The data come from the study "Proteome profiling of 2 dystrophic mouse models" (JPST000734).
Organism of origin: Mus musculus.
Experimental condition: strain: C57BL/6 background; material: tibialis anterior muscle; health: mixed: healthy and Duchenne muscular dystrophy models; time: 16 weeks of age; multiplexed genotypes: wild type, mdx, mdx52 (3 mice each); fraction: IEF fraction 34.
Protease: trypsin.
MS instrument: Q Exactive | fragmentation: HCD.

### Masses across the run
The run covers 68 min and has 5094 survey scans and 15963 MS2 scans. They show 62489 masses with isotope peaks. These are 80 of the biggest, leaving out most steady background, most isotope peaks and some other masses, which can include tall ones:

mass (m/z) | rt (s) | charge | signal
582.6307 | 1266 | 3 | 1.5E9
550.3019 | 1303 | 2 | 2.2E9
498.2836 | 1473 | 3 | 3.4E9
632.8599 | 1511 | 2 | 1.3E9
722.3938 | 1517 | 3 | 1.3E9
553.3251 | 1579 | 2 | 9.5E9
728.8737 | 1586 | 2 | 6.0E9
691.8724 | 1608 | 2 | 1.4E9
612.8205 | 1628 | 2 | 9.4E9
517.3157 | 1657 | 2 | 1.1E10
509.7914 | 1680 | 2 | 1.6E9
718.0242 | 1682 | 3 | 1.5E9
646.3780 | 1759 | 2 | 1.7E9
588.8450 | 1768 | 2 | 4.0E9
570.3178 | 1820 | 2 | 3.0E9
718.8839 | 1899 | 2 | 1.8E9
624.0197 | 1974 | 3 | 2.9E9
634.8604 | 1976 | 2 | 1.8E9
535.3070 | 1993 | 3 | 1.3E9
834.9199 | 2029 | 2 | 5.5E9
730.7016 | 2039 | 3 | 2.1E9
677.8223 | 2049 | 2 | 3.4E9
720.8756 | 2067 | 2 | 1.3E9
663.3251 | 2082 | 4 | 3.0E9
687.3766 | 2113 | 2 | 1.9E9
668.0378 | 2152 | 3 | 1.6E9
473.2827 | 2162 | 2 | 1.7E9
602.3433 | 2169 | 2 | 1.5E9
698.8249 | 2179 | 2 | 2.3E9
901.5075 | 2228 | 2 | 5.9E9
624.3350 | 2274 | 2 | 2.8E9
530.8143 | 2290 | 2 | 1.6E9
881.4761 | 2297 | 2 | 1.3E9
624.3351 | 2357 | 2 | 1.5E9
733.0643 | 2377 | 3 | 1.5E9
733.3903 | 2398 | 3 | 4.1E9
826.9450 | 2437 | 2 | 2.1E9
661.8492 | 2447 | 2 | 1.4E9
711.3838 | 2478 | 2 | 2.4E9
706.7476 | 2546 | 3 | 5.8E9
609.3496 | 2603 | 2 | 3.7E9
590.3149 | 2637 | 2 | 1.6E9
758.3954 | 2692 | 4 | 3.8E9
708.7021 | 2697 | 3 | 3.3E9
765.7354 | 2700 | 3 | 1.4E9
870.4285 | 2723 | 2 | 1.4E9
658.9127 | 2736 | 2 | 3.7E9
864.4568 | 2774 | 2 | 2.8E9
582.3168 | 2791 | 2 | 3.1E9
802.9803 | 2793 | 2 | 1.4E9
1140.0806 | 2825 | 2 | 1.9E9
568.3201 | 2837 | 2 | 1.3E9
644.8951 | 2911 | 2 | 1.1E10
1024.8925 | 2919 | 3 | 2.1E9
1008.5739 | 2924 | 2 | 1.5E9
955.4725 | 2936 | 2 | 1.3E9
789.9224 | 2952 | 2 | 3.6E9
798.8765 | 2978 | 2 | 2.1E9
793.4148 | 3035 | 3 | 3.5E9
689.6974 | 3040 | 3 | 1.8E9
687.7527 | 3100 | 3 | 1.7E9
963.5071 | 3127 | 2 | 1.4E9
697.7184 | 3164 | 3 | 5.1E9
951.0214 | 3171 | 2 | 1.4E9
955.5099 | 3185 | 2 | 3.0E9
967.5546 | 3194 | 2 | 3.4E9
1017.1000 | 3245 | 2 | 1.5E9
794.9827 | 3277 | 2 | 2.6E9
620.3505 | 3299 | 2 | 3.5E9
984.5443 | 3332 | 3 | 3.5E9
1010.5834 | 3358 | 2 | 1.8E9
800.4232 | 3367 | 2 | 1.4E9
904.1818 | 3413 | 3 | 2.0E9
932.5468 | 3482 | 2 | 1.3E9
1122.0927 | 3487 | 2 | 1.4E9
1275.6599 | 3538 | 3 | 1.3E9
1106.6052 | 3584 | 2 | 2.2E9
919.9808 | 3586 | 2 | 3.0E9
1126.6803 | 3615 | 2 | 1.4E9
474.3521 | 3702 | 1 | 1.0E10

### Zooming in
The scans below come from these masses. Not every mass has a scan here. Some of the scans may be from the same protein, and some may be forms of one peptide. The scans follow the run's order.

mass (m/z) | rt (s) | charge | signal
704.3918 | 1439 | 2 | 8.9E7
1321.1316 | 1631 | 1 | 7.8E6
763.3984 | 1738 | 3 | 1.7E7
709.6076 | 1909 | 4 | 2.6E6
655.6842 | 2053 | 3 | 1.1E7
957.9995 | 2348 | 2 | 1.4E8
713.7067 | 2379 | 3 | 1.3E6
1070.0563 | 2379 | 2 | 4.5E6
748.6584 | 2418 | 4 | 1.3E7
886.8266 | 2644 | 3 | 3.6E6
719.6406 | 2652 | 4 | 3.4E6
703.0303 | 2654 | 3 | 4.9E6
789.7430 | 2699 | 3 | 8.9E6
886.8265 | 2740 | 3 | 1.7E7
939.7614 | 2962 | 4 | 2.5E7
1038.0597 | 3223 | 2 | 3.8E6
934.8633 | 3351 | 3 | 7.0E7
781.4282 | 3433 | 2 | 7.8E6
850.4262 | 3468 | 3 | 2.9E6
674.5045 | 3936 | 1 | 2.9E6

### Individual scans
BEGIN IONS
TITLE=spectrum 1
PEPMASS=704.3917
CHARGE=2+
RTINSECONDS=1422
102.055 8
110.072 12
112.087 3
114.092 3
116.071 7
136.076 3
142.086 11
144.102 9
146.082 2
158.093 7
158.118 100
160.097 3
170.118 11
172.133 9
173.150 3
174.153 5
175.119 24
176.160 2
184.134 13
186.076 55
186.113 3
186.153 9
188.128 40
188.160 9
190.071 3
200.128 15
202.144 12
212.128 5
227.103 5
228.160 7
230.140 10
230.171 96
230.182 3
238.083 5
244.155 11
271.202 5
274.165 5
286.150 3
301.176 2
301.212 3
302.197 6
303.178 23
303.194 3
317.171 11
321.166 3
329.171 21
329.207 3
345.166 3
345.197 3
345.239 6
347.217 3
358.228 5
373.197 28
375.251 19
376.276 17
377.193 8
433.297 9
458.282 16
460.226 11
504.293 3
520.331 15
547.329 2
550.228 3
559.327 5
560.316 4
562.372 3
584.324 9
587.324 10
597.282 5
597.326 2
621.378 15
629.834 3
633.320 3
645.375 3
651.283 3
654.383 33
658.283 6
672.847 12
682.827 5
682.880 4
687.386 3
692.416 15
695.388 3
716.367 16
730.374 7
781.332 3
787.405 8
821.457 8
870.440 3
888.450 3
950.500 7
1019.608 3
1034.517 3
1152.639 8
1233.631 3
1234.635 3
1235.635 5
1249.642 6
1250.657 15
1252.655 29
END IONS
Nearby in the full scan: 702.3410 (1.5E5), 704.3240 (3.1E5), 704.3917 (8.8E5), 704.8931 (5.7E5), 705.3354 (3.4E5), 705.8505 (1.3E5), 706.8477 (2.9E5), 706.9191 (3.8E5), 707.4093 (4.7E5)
Top hit: [TMT6plex]-K[Succinyl]EEATSGK[TMT6plex]
ID confidence: tentative
Source protein: Myosin-1 (Myh1, Q5SX40) (or a close relative), if the peptide is right
Peak assignments: 376.276 is y1 +K[TMT6plex]; 433.297 is y2 +G; 520.331 is y3 +S; 621.378 is y4 +T; 692.416 is y5 +A; 821.457 is y6 +E; 950.500 is y7 +E; 458.282 is b1 +[TMT6plex]-K[Succinyl]; 587.324 is b2 +E; 716.367 is b3 +E; 787.405 is b4 +A; 888.450 is b5 +T; 870.440 is b5-H2O; 559.327 is a2; 695.388 is parent-H2O++; 102.055 is imm E; 230.171 is whole tag

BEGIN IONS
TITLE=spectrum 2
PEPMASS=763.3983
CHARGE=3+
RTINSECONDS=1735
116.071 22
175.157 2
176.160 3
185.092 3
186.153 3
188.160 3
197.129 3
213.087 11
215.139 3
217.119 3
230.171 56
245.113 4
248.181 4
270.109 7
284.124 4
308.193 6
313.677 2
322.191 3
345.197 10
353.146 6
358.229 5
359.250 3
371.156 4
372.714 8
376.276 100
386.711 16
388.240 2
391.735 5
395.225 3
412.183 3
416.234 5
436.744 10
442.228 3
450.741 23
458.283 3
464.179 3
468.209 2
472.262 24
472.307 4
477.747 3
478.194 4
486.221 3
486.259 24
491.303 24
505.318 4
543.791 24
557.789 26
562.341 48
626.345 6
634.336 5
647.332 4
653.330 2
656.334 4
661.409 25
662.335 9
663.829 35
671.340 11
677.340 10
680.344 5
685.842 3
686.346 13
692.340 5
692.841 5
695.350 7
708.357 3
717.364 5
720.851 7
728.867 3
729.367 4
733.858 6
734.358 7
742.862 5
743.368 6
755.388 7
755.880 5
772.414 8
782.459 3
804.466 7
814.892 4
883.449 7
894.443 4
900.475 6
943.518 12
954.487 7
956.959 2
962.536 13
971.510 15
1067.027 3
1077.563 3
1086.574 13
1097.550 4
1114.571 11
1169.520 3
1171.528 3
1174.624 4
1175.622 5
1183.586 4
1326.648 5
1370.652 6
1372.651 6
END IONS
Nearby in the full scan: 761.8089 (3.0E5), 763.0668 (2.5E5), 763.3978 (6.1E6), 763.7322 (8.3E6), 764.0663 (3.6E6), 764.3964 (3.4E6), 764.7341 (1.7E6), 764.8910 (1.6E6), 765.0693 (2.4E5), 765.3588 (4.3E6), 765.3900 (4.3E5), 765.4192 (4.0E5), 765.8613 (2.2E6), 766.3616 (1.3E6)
Top hit: [TMT6plex]-QREEQAE[Methyl]PDGTE[Methyl]VADK[TMT6plex]
ID confidence: fairly confident
Source protein: Myosin-1 (Myh1, Q5SX40) (or a close relative)
Peak assignments: 376.276 is y1 +K[TMT6plex]; 491.303 is y2 +D; 562.341 is y3 +A; 661.409 is y4 +V; 804.466 is y5 +E[Methyl]; 962.536 is y7 +GT; 1077.563 is y8 +D; 1174.624 is y9 +P; 358.229 is b1 +[TMT6plex]-Q; 322.191 is b3++ +RE; 772.414 is b4 +E; 386.711 is b4++; 900.475 is b5 +Q; 450.741 is b5++; 971.510 is b6 +A; 486.259 is b6++; 1114.571 is b7 +E[Methyl]; 557.789 is b7++; 1326.648 is b9 +PD; 663.829 is b9++; 692.340 is b10++ +G; 742.862 is b11++ +T; 956.959 is b15++; 359.250 is y1-NH3; 686.346 is y11-NH3++; 814.892 is y13-NH3++; 626.345 is b3-NH3; 313.677 is b3-NH3++; 755.388 is b4-NH3; 883.449 is b5-NH3; 442.228 is b5-NH3++; 954.487 is b6-NH3; 477.747 is b6-NH3++; 1097.550 is b7-NH3; 733.858 is b11-H2O++; 943.518 is a6; 1086.574 is a7; 185.092 is internal-PD-CO; 213.087 is internal-PD; 217.119 is internal-TE[Methyl]-CO; 245.113 is internal-TE[Methyl]; 270.109 is internal-PDG; 371.156 is internal-PDGT; 230.171 is whole tag; 692.841 is b10++ isotope; 734.358 is b11-H2O++ isotope; 743.368 is b11++ isotope; 1175.622 is y9 isotope

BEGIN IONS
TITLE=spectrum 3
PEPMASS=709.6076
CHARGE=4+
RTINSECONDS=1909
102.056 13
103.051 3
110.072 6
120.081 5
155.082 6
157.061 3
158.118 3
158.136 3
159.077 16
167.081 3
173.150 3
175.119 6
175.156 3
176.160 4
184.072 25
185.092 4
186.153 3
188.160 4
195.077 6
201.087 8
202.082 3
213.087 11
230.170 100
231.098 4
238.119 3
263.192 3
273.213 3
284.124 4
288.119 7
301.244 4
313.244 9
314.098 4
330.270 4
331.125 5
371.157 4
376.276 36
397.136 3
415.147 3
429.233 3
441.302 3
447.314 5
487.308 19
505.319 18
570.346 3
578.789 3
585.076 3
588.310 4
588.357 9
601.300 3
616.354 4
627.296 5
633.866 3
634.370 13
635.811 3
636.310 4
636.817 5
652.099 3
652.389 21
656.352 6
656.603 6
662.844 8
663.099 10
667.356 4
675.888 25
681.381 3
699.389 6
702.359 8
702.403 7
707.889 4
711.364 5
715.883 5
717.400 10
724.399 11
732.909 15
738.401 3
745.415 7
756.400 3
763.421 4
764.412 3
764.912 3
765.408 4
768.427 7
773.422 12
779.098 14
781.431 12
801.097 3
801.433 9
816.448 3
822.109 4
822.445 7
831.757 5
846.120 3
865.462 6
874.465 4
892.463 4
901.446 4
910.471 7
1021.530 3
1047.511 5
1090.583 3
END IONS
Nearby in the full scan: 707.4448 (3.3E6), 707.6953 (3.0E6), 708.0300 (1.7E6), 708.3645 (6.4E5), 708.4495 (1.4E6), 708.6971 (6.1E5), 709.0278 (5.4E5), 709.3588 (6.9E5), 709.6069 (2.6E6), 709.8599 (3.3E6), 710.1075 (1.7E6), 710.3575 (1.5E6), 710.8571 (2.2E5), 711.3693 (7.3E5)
Top hit: [TMT6plex]-SAETEK[Succinyl]EMANM[Oxidation]K[TMT6plex]EEFEK[TMT6plex] as its M+1 isotope
ID confidence: leaning
Not ruled out: [TMT6plex]-SAETEK[Succinyl]EM[Oxidation]ANMK[TMT6plex]EEFEK[TMT6plex] as its M+1 isotope (doubtful)
The doubt is over which residue is modified.
Source protein: Myosin-1 (Myh1, Q5SX40)
Peak assignments for the leading candidate: 376.276 is y1 +K[TMT6plex]; 505.319 is y2 +E; 652.389 is y3 +F; 781.431 is y4 +E; 910.471 is y5 +E; 634.370 is y6++ +K[TMT6plex]; 707.889 is y7++ +M[Oxidation]; 764.912 is y8++ +N; 487.308 is y2-H2O; 763.421 is y4-H2O; 764.412 is y4-NH3; 892.463 is y5-H2O; 675.888 is y7-CH4SO++; 732.909 is y8-CH4SO++; 756.400 is y8-NH3++; 616.354 is internal-K[TMT6plex]EE; 102.056 is imm E; 120.081 is imm F; 230.170 is whole tag; 765.408 is y8++ isotope

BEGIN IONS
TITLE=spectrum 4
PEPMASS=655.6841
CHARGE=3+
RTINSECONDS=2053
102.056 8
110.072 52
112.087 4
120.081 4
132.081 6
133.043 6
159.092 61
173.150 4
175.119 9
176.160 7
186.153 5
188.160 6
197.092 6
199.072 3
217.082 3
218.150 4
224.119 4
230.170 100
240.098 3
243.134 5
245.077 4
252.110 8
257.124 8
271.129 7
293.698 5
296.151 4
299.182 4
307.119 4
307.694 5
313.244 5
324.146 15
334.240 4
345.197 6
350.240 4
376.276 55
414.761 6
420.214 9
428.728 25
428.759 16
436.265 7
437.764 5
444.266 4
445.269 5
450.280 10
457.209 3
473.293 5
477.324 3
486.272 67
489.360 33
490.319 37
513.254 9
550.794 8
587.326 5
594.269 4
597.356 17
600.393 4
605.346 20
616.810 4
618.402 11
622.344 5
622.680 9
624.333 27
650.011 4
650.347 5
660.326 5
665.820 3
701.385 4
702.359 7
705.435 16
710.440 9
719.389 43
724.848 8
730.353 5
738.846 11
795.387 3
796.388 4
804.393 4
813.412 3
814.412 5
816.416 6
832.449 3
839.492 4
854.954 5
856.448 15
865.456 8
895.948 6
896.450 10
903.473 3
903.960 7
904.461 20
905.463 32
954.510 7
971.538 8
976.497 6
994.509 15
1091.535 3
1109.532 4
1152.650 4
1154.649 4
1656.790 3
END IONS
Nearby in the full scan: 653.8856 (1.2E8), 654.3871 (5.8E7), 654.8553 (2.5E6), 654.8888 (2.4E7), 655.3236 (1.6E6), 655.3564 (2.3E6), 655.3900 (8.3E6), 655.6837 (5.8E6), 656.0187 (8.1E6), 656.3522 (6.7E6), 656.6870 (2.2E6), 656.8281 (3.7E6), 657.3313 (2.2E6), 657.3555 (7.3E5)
Top hit: [TMT6plex]-RK[Succinyl]LEDEC[Carbamidomethyl]SELK[TMT6plex]
ID confidence: fairly confident
Source protein: Myosin-1 (Myh1, Q5SX40) (or a close relative)
Peak assignments: 376.276 is y1 +K[TMT6plex]; 489.360 is y2 +L; 618.402 is y3 +E; 705.435 is y4 +S; 994.509 is y6 +EC[Carbamidomethyl]; 1109.532 is y7 +D; 307.694 is b2++ +[TMT6plex]-RK[Succinyl]; 428.759 is b4++ +LE; 971.538 is b5 +D; 486.272 is b5++; 550.794 is b6++ +E; 738.846 is b9++ +C[Carbamidomethyl]SE; 795.387 is b10++ +L; 600.393 is y3-H2O; 976.497 is y6-H2O; 1091.535 is y7-H2O; 597.356 is b2-NH3; 299.182 is b2-NH3++; 710.440 is b3-NH3; 954.510 is b5-NH3; 650.011 is parent-NH3+++; 102.056 is imm E; 112.087 is imm R-NH3; 133.043 is imm C(cam); 230.170 is whole tag; 650.347 is parent-NH3+++ isotope

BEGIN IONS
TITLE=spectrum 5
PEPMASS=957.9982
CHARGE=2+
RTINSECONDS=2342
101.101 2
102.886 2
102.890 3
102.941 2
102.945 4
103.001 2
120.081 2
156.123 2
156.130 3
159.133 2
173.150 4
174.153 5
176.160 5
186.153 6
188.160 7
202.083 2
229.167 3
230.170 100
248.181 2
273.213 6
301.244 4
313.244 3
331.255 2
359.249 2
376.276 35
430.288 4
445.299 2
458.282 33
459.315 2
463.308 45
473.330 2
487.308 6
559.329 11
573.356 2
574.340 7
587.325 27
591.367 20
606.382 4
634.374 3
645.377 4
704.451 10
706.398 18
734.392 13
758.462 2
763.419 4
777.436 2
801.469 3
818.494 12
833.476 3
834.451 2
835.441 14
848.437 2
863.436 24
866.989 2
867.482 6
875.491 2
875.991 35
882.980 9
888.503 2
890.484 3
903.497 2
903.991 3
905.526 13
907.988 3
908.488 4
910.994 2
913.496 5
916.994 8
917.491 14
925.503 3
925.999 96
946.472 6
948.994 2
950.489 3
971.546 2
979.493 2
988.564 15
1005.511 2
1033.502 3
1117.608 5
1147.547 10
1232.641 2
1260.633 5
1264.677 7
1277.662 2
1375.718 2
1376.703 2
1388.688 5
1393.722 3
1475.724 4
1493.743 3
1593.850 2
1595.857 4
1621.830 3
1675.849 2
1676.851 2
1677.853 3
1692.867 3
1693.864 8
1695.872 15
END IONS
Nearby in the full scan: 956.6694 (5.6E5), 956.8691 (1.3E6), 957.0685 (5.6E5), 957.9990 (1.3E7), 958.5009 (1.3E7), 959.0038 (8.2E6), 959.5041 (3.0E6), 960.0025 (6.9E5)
Top hit: [TMT6plex]-K[Succinyl]EFEM[Oxidation]SNLQSK[TMT6plex]
ID confidence: fairly confident
Source protein: Myosin-1 (Myh1, Q5SX40) (or a close relative)
Peak assignments: 376.276 is y1 +K[TMT6plex]; 463.308 is y2 +S; 591.367 is y3 +Q; 704.451 is y4 +L; 818.494 is y5 +N; 905.526 is y6 +S; 458.282 is b1 +[TMT6plex]-K[Succinyl]; 587.325 is b2 +E; 734.392 is b3 +F; 863.436 is b4 +E; 359.249 is y1-NH3; 445.299 is y2-H2O; 573.356 is y3-H2O; 574.340 is y3-NH3; 801.469 is y5-NH3; 888.503 is y6-NH3; 988.564 is y7-CH4SO; 1117.608 is y8-CH4SO; 1264.677 is y9-CH4SO; 1393.722 is y10-CH4SO; 946.472 is b5-CH4SO; 1033.502 is b6-CH4SO; 1147.547 is b7-CH4SO; 1260.633 is b8-CH4SO; 1388.688 is b9-CH4SO; 1475.724 is b10-CH4SO; 430.288 is a1; 559.329 is a2; 706.398 is a3; 835.441 is a4; 925.999 is parent-CH4SO++; 948.994 is parent-H2O++; 120.081 is imm F; 230.170 is whole tag

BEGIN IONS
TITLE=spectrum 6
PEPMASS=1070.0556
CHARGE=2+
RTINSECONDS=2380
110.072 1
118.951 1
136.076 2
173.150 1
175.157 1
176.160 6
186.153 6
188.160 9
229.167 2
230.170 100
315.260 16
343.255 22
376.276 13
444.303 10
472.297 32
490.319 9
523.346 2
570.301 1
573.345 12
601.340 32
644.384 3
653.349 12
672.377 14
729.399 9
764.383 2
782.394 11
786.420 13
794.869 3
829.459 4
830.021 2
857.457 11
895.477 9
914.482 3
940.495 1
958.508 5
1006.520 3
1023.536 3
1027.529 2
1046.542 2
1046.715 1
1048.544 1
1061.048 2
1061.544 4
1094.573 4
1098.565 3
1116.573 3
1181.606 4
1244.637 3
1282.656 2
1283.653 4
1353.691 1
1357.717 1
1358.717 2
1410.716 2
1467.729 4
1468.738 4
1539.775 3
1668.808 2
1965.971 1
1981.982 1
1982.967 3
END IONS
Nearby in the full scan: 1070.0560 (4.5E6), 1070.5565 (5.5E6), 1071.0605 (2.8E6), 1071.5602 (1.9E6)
Top hit: [TMT6plex]-LEEAGGATSAQIEM[Dioxidation]NK[TMT6plex]
ID confidence: fairly confident
Source protein: Myosin-1 (Myh1, Q5SX40) (or a close relative)
Peak assignments: 376.276 is y1 +K[TMT6plex]; 490.319 is y2 +N; 653.349 is y3 +M[Dioxidation]; 782.394 is y4 +E; 895.477 is y5 +I; 1023.536 is y6 +Q; 1094.573 is y7 +A; 1181.606 is y8 +S; 1282.656 is y9 +T; 1353.691 is y10 +A; 1410.716 is y11 +G; 1467.729 is y12 +G; 343.255 is b1 +[TMT6plex]-L; 472.297 is b2 +E; 601.340 is b3 +E; 672.377 is b4 +A; 729.399 is b5 +G; 786.420 is b6 +G; 857.457 is b7 +A; 958.508 is b8 +T; 1116.573 is b10 +SA; 1244.637 is b11 +Q; 1357.717 is b12 +I; 764.383 is y4-H2O; 940.495 is b8-H2O; 1027.529 is b9-H2O; 1098.565 is b10-H2O; 1468.738 is b13-H2O; 315.260 is a1; 444.303 is a2; 573.345 is a3; 644.384 is a4; 829.459 is a7; 1061.048 is parent-H2O++; 1061.544 is parent-NH3++; 230.170 is whole tag

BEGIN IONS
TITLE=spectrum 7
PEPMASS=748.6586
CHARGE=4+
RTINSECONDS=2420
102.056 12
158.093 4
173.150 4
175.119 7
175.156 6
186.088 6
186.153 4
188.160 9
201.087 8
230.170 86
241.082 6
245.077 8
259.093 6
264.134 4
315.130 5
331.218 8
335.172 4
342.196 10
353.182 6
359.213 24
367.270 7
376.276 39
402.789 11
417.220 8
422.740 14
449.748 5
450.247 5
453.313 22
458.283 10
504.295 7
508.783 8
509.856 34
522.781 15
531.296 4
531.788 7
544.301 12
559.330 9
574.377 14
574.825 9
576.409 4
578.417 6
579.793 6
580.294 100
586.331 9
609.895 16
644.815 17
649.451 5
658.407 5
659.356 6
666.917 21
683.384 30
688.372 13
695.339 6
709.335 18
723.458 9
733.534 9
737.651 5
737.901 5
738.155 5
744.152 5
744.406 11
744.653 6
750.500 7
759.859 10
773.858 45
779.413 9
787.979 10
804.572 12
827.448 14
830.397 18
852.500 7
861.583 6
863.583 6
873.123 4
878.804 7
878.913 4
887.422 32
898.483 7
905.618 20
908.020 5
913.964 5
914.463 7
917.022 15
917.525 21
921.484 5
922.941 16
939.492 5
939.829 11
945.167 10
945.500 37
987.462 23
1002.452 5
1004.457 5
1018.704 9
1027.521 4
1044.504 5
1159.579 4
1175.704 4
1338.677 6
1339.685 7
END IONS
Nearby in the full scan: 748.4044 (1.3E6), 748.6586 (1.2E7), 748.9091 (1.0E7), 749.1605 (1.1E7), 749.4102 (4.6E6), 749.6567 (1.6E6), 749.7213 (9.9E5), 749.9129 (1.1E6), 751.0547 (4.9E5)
Top hit: [TMT6plex]-EVTERAEDEEEINAELTAK[TMT6plex]K[TMT6plex]
ID confidence: confident
Source protein: Myosin-1 (Myh1, Q5SX40) (or a close relative)
Peak assignments: 376.276 is y1 +K[TMT6plex]; 733.534 is y2 +K[TMT6plex]; 367.270 is y2++; 804.572 is y3 +A; 402.789 is y3++; 905.618 is y4 +T; 453.313 is y4++; 1018.704 is y5 +L; 509.856 is y5++; 574.377 is y6++ +E; 609.895 is y7++ +A; 666.917 is y8++ +N; 723.458 is y9++ +I; 787.979 is y10++ +E; 852.500 is y11++ +E; 917.022 is y12++ +E; 359.213 is b1 +[TMT6plex]-E; 458.283 is b2 +V; 559.330 is b3 +T; 688.372 is b4 +E; 422.740 is b5++ +R; 522.781 is b7++ +AE; 1159.579 is b8 +D; 580.294 is b8++; 644.815 is b9++ +E; 709.335 is b10++ +E; 773.858 is b11++ +E; 830.397 is b12++ +I; 887.422 is b13++ +N; 922.941 is b14++ +A; 987.462 is b15++ +E; 658.407 is y8-NH3++; 908.020 is y12-H2O++; 827.448 is b5-NH3; 898.483 is b6-NH3; 449.748 is b6-NH3++; 1027.521 is b7-NH3; 878.913 is b13-NH3++; 331.218 is a1; 744.152 is parent-H2O++++; 744.406 is parent-NH3++++; 158.093 is internal-NA-CO; 186.088 is internal-NA; 201.087 is internal-AE; 241.082 is internal-EE-H2O; 245.077 is internal-ED; 259.093 is internal-EE; 315.130 is internal-NAE; 102.056 is imm E; 230.170 is whole tag; 450.247 is b6-NH3++ isotope; 744.653 is parent-NH3++++ isotope; 917.525 is y12++ isotope

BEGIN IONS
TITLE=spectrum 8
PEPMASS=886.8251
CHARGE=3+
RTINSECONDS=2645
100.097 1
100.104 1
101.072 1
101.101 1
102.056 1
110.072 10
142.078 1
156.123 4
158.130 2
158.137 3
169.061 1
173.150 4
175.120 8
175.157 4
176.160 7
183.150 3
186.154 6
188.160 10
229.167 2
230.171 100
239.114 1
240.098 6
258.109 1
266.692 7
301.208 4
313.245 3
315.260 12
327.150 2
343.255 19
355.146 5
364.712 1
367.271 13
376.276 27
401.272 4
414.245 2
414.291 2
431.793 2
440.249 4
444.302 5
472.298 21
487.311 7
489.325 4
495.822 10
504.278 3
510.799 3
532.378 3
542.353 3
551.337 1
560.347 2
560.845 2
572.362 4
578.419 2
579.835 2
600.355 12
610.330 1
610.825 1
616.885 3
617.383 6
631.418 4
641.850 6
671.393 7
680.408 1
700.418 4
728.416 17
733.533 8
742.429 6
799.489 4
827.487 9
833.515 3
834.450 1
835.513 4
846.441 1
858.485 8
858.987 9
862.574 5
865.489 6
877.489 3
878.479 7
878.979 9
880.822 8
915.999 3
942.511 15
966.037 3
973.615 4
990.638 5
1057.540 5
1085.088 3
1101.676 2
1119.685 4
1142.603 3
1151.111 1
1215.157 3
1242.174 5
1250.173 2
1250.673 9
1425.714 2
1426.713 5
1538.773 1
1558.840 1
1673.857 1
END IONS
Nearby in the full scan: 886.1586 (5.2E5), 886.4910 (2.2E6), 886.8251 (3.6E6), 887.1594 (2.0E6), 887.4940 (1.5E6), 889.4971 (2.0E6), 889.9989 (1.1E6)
Top hit: no reliable match

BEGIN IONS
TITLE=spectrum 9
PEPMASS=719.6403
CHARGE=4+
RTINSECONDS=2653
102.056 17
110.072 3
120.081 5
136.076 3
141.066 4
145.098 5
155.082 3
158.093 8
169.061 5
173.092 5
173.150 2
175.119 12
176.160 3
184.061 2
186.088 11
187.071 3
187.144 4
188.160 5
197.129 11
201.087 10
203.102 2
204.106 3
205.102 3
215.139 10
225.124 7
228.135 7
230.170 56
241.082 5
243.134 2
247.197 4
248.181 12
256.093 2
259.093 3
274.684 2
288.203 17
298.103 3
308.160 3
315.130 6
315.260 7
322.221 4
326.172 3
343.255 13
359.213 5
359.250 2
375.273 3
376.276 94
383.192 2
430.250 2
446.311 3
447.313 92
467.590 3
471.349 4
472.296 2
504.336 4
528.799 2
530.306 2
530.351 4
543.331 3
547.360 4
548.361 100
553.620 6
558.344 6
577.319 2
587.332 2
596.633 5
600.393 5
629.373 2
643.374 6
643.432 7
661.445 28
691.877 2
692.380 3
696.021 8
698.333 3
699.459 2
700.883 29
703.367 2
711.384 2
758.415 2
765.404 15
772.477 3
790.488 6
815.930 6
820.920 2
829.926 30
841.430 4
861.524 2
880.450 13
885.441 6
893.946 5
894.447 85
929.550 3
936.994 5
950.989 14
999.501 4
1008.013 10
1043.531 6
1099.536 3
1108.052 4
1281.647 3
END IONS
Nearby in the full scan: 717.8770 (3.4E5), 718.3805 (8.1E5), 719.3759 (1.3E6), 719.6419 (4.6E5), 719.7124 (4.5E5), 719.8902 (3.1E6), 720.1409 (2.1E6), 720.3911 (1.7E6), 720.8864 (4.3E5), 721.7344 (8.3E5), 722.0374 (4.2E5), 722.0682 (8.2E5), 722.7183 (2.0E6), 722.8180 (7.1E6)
Top hit: IK[TMT6plex]EVTERAEDEEEINAELTAK[TMT6plex]
ID confidence: confident
Source protein: Myosin-1 (Myh1, Q5SX40) (or a close relative)
Peak assignments: 376.276 is y1 +K[TMT6plex]; 447.313 is y2 +A; 548.361 is y3 +T; 274.684 is y3++; 661.445 is y4 +L; 790.488 is y5 +E; 861.524 is y6 +A; 471.349 is b2 +IK[TMT6plex]; 600.393 is b3 +E; 699.459 is b4 +V; 929.550 is b6 +TE; 543.331 is b7++ +R; 643.374 is b9++ +AE; 700.883 is b10++ +D; 467.590 is b10+++; 765.404 is b11++ +E; 829.926 is b12++ +E; 553.620 is b12+++; 894.447 is b13++ +E; 596.633 is b13+++; 950.989 is b14++ +I; 1008.013 is b15++ +N; 1043.531 is b16++ +A; 696.021 is b16+++; 1108.052 is b17++ +E; 359.250 is y1-NH3; 530.351 is y3-H2O; 643.432 is y4-H2O; 322.221 is y4-H2O++; 772.477 is y5-H2O; 691.877 is b10-H2O++; 820.920 is b12-H2O++; 885.441 is b13-H2O++; 999.501 is b15-NH3++; 1099.536 is b17-NH3++; 145.098 is internal-TA-CO; 155.082 is internal-TA-H2O; 158.093 is internal-NA-CO; 173.092 is internal-TA; 186.088 is internal-NA; 187.144 is internal-LT-CO; 197.129 is internal-LT-H2O; 201.087 is internal-AE; 215.139 is internal-LT; 225.124 is internal-EI-H2O; 228.135 is internal-IN; 241.082 is internal-EE-H2O; 243.134 is internal-EI; 259.093 is internal-EE; 315.130 is internal-NAE; 102.056 is imm E; 230.170 is whole tag; 692.380 is b10-H2O++ isotope

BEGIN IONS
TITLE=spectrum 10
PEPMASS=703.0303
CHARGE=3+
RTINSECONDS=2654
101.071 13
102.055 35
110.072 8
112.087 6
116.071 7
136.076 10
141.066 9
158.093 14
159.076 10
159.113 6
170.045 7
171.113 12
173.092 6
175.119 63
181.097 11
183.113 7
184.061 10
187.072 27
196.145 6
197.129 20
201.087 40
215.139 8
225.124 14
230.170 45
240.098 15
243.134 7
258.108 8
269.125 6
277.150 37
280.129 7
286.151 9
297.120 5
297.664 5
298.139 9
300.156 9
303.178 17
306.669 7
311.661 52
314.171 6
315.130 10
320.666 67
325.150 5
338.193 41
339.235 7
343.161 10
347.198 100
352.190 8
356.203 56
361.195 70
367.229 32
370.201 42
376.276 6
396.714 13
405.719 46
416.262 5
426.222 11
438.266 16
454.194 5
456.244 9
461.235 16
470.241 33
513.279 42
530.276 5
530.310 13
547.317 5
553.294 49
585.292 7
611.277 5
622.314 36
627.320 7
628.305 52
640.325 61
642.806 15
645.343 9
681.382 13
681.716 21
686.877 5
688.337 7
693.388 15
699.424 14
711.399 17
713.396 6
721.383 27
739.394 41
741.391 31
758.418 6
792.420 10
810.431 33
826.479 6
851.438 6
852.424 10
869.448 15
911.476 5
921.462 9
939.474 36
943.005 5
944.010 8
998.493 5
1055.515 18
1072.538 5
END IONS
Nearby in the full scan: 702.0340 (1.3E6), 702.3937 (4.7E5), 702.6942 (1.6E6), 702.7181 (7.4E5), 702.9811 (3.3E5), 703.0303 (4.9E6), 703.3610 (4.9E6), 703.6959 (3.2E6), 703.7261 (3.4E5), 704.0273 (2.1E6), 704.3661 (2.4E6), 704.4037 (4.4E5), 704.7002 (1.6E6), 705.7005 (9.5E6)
Top hit: none found

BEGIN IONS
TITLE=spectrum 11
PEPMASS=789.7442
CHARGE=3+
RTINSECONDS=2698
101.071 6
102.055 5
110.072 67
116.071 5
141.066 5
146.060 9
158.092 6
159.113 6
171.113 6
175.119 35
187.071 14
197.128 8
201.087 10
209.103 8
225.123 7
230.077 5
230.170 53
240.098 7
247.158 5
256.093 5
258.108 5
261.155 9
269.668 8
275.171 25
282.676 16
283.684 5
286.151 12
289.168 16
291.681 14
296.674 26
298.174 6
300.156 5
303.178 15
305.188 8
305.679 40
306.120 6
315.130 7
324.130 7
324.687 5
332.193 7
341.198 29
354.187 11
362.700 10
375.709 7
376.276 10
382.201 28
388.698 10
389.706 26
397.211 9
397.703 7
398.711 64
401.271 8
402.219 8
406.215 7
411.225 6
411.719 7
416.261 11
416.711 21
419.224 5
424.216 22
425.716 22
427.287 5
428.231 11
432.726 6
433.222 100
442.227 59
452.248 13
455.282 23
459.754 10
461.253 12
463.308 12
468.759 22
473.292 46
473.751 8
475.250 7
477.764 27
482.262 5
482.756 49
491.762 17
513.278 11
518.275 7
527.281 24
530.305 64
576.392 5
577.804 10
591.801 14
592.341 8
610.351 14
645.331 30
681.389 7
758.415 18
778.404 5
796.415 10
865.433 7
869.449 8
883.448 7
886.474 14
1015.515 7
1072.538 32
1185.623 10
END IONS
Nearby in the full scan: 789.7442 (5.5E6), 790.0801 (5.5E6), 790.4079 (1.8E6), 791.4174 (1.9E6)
Top hit: [TMT6plex]-K[Succinyl]HADTVAELGEQIDNLQR as its M+1 isotope
ID confidence: fairly confident
Source protein: a variant or close relative of Myosin-1 (Myh1, Q5SX40)
Peak assignments: 175.119 is y1 +R; 303.178 is y2 +Q; 416.261 is y3 +L; 530.305 is y4 +N; 645.331 is y5 +D; 758.415 is y6 +I; 886.474 is y7 +Q; 1015.515 is y8 +E; 1072.538 is y9 +G; 1185.623 is y10 +L; 298.174 is b2++ +[TMT6plex]-K[Succinyl]H; 158.092 is y1-NH3; 286.151 is y2-NH3; 513.278 is y4-NH3; 869.449 is y7-NH3; 289.168 is b2-H2O++; 324.687 is b3-H2O++; 382.201 is b4-H2O++; 865.433 is b5-NH3; 432.726 is b5-H2O++; 482.262 is b6-H2O++; 300.156 is internal-VAE; 315.130 is internal-GEQ; 324.130 is internal-HAD; 101.071 is imm Q; 102.055 is imm E; 110.072 is imm H; 230.170 is whole tag

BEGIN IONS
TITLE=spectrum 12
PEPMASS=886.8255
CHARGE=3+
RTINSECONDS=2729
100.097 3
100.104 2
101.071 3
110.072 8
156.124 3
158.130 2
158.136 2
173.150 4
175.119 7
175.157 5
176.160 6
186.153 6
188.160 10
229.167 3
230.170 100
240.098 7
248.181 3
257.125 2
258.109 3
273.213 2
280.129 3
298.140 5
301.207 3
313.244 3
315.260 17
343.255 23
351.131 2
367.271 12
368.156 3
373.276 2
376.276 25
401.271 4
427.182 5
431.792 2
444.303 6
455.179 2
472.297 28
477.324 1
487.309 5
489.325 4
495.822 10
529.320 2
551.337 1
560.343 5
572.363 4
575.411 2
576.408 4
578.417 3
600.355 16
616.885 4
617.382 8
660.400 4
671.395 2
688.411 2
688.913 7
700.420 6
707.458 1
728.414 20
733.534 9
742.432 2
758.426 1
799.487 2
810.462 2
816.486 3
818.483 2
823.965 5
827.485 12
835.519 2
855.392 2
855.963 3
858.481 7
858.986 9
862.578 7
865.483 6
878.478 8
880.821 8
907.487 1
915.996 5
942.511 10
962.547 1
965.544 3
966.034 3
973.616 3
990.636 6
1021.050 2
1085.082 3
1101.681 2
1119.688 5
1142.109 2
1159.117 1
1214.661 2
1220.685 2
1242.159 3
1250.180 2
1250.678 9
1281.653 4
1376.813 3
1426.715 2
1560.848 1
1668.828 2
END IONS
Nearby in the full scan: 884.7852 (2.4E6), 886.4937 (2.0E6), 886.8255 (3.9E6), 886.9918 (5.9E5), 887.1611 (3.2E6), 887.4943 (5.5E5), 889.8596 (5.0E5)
Top hit: none found

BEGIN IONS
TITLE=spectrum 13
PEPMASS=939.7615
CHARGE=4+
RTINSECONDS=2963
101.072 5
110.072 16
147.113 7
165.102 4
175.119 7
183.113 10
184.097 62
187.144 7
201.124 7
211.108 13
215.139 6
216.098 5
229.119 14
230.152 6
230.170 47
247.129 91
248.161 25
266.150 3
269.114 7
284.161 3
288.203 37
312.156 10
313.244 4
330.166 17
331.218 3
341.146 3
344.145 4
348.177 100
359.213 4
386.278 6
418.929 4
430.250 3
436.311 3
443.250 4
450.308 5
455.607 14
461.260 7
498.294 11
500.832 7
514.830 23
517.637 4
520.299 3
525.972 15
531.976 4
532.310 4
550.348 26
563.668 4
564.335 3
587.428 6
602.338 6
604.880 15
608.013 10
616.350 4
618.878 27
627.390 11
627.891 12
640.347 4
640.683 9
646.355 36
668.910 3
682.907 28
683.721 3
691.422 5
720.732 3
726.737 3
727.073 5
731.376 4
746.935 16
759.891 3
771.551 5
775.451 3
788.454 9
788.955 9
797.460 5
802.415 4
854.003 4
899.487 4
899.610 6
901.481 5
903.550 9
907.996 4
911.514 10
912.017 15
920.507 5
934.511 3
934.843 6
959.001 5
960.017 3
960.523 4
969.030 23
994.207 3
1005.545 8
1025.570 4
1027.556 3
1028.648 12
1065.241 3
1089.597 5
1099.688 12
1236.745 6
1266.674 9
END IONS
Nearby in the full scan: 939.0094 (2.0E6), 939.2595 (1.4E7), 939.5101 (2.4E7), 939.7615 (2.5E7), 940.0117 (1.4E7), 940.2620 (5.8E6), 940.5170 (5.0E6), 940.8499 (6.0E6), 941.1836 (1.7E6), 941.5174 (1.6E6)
Top hit: [TMT6plex]-K[TMT6plex]ALQEAHQQTLDDLQAEEDK[Succinyl]VNTLTK[TMT6plex] as its M+2 isotope
ID confidence: fairly confident
Source protein: Myosin-1 (Myh1, Q5SX40) (or a close relative)
Peak assignments: 587.428 is b1 +[TMT6plex]-K[TMT6plex]; 771.551 is b3 +AL; 386.278 is b3++; 899.610 is b4 +Q; 450.308 is b4++; 1028.648 is b5 +E; 514.830 is b5++; 1099.688 is b6 +A; 550.348 is b6++; 1236.745 is b7 +H; 618.878 is b7++; 682.907 is b8++ +Q; 455.607 is b8+++; 746.935 is b9++ +Q; 498.294 is b9+++; 797.460 is b10++ +T; 531.976 is b10+++; 854.003 is b11++ +L; 911.514 is b12++ +D; 608.013 is b12+++; 969.030 is b13++ +D; 646.355 is b13+++; 1025.570 is b14++ +L; 1089.597 is b15++ +Q; 726.737 is b15+++; 788.454 is b10-H2O++; 960.017 is b13-H2O++; 960.523 is b13-NH3++; 312.156 is internal-TLD-H2O; 330.166 is internal-TLD; 344.145 is internal-LDD; 101.072 is imm Q; 110.072 is imm H; 230.170 is whole tag; 532.310 is b10+++ isotope; 727.073 is b15+++ isotope; 788.955 is b10-H2O++ isotope; 912.017 is b12++ isotope

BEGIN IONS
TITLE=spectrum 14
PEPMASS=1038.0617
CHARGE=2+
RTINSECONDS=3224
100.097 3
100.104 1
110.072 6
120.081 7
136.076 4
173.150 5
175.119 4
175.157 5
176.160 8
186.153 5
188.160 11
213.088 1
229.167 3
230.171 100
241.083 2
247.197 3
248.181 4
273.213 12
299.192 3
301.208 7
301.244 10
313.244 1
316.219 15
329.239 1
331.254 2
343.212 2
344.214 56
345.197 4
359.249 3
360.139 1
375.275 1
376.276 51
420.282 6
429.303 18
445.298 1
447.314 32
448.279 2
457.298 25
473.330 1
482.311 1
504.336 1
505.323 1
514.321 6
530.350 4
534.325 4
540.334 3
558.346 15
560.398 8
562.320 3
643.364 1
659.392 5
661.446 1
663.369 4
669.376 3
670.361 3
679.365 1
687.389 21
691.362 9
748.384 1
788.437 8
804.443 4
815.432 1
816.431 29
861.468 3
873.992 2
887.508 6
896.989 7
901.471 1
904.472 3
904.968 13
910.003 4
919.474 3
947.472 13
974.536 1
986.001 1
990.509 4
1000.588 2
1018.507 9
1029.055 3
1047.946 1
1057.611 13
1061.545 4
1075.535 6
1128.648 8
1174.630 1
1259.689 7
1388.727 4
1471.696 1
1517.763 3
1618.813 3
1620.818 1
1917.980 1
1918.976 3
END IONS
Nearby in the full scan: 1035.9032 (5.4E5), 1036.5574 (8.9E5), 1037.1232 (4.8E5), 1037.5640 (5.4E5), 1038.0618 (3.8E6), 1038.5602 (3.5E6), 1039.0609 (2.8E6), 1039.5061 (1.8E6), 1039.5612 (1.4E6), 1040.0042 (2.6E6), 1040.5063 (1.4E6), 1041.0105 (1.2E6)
Top hit: [TMT6plex]-NLTEEMAGLD[Dehydrated]ETIAK[TMT6plex]
ID confidence: leaning
Not ruled out: [TMT6plex]-NLTEEMAGLDE[Dehydrated]TIAK[TMT6plex] (doubtful)
The doubt is over which residue is modified.
Source protein: Myosin-1 (Myh1, Q5SX40) (or a close relative)
Peak assignments for the leading candidate: 376.276 is y1 +K[TMT6plex]; 447.314 is y2 +A; 560.398 is y3 +I; 661.446 is y4 +T; 887.508 is y6 +D[Dehydrated]E; 1000.588 is y7 +L; 1057.611 is y8 +G; 1128.648 is y9 +A; 1259.689 is y10 +M; 1388.727 is y11 +E; 1517.763 is y12 +E; 1618.813 is y13 +T; 344.214 is b1 +[TMT6plex]-N; 457.298 is b2 +L; 558.346 is b3 +T; 687.389 is b4 +E; 816.431 is b5 +E; 947.472 is b6 +M; 1018.507 is b7 +A; 1075.535 is b8 +G; 359.249 is y1-NH3; 540.334 is b3-H2O; 669.376 is b4-H2O; 670.361 is b4-NH3; 316.219 is a1; 429.303 is a2; 530.350 is a3; 659.392 is a4; 788.437 is a5; 919.474 is a6; 990.509 is a7; 1029.055 is parent-H2O++; 360.139 is internal-TEE; 230.171 is whole tag

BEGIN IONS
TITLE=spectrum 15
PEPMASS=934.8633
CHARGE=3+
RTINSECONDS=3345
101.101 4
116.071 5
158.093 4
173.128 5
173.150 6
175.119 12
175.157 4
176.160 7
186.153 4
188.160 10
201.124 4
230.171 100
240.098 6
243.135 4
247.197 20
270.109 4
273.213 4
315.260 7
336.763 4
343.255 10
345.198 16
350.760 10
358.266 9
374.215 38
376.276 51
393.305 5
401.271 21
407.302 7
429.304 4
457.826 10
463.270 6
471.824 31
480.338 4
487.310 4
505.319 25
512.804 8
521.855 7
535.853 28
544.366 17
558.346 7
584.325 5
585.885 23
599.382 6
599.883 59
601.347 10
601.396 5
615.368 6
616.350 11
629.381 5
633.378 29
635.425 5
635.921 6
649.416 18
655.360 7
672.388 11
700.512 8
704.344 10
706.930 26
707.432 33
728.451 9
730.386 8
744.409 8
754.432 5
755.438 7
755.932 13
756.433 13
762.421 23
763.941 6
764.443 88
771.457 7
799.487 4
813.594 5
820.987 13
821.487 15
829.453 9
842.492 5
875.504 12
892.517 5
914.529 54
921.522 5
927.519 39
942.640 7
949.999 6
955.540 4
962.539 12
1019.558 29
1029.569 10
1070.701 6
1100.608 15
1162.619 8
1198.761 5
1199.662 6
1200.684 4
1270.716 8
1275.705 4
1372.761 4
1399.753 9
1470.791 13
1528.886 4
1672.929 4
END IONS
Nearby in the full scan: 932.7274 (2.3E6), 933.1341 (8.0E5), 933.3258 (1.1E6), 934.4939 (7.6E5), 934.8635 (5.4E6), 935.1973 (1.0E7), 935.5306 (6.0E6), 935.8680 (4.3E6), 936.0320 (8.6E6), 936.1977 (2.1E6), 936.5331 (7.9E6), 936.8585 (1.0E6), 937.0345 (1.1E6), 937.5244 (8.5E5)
Top hit: [TMT6plex]-IK[TMT6plex]LEQQVDDLE[Methyl]GSLEQEK[TMT6plex]
ID confidence: fairly confident
Source protein: Myosin-1 (Myh1, Q5SX40) (or a close relative)
Peak assignments: 376.276 is y1 +K[TMT6plex]; 505.319 is y2 +E; 633.378 is y3 +Q; 762.421 is y4 +E; 875.504 is y5 +L; 962.539 is y6 +S; 1019.558 is y7 +G; 1162.619 is y8 +E[Methyl]; 1275.705 is y9 +L; 343.255 is b1 +[TMT6plex]-I; 700.512 is b2 +K[TMT6plex]; 350.760 is b2++; 813.594 is b3 +L; 407.302 is b3++; 942.640 is b4 +E; 471.824 is b4++; 1070.701 is b5 +Q; 535.853 is b5++; 1198.761 is b6 +Q; 599.883 is b6++; 649.416 is b7++ +V; 706.930 is b8++ +D; 764.443 is b9++ +D; 820.987 is b10++ +L; 892.517 is b11++ +E[Methyl]; 358.266 is y1-H2O; 487.310 is y2-H2O; 615.368 is y3-H2O; 616.350 is y3-NH3; 744.409 is y4-H2O; 755.438 is b9-H2O++; 755.932 is b9-NH3++; 955.540 is b13-H2O++; 315.260 is a1; 173.128 is internal-SL-CO; 201.124 is internal-SL; 243.135 is internal-LE; 728.451 is internal-K[TMT6plex]LEQ; 230.171 is whole tag; 707.432 is b8++ isotope; 756.433 is b9-NH3++ isotope; 821.487 is b10++ isotope

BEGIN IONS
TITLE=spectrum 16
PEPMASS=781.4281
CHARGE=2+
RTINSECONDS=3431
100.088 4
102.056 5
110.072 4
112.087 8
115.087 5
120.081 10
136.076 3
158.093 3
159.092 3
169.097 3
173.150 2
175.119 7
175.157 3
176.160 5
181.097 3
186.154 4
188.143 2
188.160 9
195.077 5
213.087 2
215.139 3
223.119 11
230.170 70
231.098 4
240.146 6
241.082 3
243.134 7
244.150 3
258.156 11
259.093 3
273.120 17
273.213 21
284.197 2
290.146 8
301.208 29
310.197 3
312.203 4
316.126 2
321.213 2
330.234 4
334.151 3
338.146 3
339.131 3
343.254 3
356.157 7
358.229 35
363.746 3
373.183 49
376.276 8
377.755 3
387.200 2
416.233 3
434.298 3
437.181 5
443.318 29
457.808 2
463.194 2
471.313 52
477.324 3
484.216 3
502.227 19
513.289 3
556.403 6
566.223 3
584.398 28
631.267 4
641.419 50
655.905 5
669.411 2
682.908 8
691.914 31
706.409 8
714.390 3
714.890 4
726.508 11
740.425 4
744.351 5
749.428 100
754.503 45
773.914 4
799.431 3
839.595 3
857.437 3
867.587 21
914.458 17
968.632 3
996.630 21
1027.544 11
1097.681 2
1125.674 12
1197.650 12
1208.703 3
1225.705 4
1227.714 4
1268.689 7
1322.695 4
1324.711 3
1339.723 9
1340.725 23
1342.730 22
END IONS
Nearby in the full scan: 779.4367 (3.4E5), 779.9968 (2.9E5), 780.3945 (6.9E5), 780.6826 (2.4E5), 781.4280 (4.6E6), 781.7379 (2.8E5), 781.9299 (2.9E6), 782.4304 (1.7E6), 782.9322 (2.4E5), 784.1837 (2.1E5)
Top hit: [TMT6plex]-AGLLGLLEEM[Oxidation]RD
ID confidence: confident
Source protein: Myosin-1 (Myh1, Q5SX40) (or a close relative)
Peak assignments: 290.146 is y2 +RD; 437.181 is y3 +M[Oxidation]; 566.223 is y4 +E; 301.208 is b1 +[TMT6plex]-A; 358.229 is b2 +G; 471.313 is b3 +L; 584.398 is b4 +L; 641.419 is b5 +G; 754.503 is b6 +L; 867.587 is b7 +L; 996.630 is b8 +E; 1125.674 is b9 +E; 273.120 is y2-NH3; 373.183 is y3-CH4SO; 502.227 is y4-CH4SO; 631.267 is y5-CH4SO; 744.351 is y6-CH4SO; 857.437 is y7-CH4SO; 914.458 is y8-CH4SO; 1027.544 is y9-CH4SO; 1197.650 is y11-CH4SO; 1208.703 is b10-CH4SO; 273.213 is a1; 330.234 is a2; 443.318 is a3; 556.403 is a4; 726.508 is a6; 839.595 is a7; 968.632 is a8; 1097.681 is a9; 749.428 is parent-CH4SO++; 284.197 is internal-GLL; 102.056 is imm E; 112.087 is imm R-NH3; 230.170 is whole tag

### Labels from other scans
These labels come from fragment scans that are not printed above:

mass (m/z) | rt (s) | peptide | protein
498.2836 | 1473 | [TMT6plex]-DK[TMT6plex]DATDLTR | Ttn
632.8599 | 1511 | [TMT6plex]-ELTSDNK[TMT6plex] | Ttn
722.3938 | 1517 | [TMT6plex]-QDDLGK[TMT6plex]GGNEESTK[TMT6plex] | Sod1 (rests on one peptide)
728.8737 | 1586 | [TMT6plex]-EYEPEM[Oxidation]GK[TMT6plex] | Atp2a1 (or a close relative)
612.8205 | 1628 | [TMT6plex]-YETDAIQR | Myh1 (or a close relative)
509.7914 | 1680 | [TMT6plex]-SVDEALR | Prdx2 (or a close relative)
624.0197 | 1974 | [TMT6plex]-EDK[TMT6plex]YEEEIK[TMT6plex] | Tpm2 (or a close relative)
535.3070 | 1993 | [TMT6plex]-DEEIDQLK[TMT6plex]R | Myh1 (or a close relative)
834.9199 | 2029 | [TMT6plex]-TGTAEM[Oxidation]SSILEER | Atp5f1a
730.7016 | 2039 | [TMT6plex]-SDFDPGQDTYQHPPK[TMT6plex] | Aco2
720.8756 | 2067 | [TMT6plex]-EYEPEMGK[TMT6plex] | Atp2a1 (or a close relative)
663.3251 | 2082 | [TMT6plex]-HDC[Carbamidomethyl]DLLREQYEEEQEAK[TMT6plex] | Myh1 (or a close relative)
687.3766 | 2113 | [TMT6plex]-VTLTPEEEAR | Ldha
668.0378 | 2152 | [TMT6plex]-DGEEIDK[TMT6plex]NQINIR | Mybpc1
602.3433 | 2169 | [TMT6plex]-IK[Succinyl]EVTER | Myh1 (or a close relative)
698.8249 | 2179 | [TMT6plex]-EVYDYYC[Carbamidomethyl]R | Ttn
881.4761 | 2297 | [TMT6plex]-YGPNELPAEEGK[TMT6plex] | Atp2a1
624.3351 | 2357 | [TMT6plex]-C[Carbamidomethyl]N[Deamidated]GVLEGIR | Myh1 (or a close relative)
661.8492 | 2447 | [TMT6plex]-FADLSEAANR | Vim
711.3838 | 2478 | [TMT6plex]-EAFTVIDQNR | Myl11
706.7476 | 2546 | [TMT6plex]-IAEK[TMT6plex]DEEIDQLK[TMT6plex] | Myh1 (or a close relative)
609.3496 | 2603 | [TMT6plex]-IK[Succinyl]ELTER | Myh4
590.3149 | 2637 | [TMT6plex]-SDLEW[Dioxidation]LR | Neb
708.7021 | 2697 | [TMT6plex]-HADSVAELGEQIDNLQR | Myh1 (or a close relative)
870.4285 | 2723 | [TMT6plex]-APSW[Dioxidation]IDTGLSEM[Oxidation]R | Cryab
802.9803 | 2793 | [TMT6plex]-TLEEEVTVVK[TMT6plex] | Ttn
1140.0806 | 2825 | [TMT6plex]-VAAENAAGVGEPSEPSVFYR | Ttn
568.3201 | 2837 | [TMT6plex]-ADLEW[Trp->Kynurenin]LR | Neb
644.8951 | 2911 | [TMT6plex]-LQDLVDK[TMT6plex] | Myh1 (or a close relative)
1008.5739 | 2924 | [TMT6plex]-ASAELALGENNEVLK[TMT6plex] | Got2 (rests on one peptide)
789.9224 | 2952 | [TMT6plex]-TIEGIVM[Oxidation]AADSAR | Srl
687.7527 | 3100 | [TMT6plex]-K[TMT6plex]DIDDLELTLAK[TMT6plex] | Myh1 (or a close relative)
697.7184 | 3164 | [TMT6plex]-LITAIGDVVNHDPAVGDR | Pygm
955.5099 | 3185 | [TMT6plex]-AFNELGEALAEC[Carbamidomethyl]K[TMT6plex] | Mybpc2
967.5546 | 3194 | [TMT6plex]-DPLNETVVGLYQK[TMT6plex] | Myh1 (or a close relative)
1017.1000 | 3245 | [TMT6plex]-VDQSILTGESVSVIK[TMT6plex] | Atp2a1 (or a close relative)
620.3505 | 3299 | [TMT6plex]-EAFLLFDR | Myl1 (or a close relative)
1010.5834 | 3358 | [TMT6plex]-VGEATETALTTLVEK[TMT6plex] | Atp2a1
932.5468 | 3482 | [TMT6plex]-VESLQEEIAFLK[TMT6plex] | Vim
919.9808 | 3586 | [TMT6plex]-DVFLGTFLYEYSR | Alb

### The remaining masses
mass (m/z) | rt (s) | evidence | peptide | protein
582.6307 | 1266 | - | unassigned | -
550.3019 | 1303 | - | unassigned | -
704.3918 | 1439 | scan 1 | [TMT6plex]-K[Succinyl]EEATSGK[TMT6plex] (only a guess) | Myh1 (or a close relative), if the peptide is right
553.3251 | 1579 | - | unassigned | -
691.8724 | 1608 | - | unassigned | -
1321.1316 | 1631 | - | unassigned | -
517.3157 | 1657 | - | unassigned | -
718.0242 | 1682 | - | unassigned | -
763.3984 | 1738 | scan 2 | [TMT6plex]-QREEQAE[Methyl]PDGTE[Methyl]VADK[TMT6plex] | Myh1 (or a close relative)
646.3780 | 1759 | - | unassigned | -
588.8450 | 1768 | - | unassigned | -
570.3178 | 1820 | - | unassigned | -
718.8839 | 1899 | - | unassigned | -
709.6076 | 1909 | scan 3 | [TMT6plex]-SAETEK[Succinyl]EMANM[Oxidation]K[TMT6plex]EEFEK[TMT6plex] as its M+1 isotope (site uncertain) | Myh1
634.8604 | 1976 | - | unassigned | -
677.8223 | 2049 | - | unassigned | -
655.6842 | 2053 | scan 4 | [TMT6plex]-RK[Succinyl]LEDEC[Carbamidomethyl]SELK[TMT6plex] | Myh1 (or a close relative)
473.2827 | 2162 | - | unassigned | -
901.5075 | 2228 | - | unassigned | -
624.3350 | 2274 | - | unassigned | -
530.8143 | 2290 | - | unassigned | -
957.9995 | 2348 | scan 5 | [TMT6plex]-K[Succinyl]EFEM[Oxidation]SNLQSK[TMT6plex] | Myh1 (or a close relative)
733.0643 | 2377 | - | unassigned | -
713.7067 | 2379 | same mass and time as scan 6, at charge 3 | [TMT6plex]-LEEAGGATSAQIEM[Dioxidation]NK[TMT6plex] | Myh1 (or a close relative)
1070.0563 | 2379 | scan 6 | [TMT6plex]-LEEAGGATSAQIEM[Dioxidation]NK[TMT6plex] | Myh1 (or a close relative)
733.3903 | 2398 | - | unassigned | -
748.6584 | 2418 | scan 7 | [TMT6plex]-EVTERAEDEEEINAELTAK[TMT6plex]K[TMT6plex] | Myh1 (or a close relative)
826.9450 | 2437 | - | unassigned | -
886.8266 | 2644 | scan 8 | unassigned | -
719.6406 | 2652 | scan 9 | IK[TMT6plex]EVTERAEDEEEINAELTAK[TMT6plex] | Myh1 (or a close relative)
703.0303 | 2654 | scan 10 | unassigned | -
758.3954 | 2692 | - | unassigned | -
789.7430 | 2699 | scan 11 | [TMT6plex]-K[Succinyl]HADTVAELGEQIDNLQR as its M+1 isotope | a variant or close relative of Myh1
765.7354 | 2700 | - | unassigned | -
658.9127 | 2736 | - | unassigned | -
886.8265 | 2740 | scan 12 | unassigned | -
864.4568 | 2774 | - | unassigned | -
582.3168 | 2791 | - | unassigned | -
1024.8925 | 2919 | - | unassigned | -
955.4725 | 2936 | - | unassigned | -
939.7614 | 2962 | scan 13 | [TMT6plex]-K[TMT6plex]ALQEAHQQTLDDLQAEEDK[Succinyl]VNTLTK[TMT6plex] as its M+2 isotope | Myh1 (or a close relative)
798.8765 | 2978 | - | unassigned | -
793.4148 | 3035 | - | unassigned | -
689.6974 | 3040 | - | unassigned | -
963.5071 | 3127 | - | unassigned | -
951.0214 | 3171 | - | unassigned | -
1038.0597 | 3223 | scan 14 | [TMT6plex]-NLTEEMAGLD[Dehydrated]ETIAK[TMT6plex] (site uncertain) | Myh1 (or a close relative)
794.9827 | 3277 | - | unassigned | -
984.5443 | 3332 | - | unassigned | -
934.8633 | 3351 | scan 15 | [TMT6plex]-IK[TMT6plex]LEQQVDDLE[Methyl]GSLEQEK[TMT6plex] | Myh1 (or a close relative)
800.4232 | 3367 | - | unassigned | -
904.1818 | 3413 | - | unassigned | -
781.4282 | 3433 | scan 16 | [TMT6plex]-AGLLGLLEEM[Oxidation]RD | Myh1 (or a close relative)
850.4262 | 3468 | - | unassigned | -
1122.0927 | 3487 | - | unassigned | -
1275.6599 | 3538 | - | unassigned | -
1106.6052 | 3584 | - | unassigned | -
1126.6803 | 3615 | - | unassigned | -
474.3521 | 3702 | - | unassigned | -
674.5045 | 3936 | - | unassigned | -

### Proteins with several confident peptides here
- Scans 2, 3, 4, 5, 6, 7, 9, 11, 13, 14, 15 and 16: 12 peptides of Myosin-1 (Myh1, Q5SX40) or of its close relatives. Scan 1 may belong here too.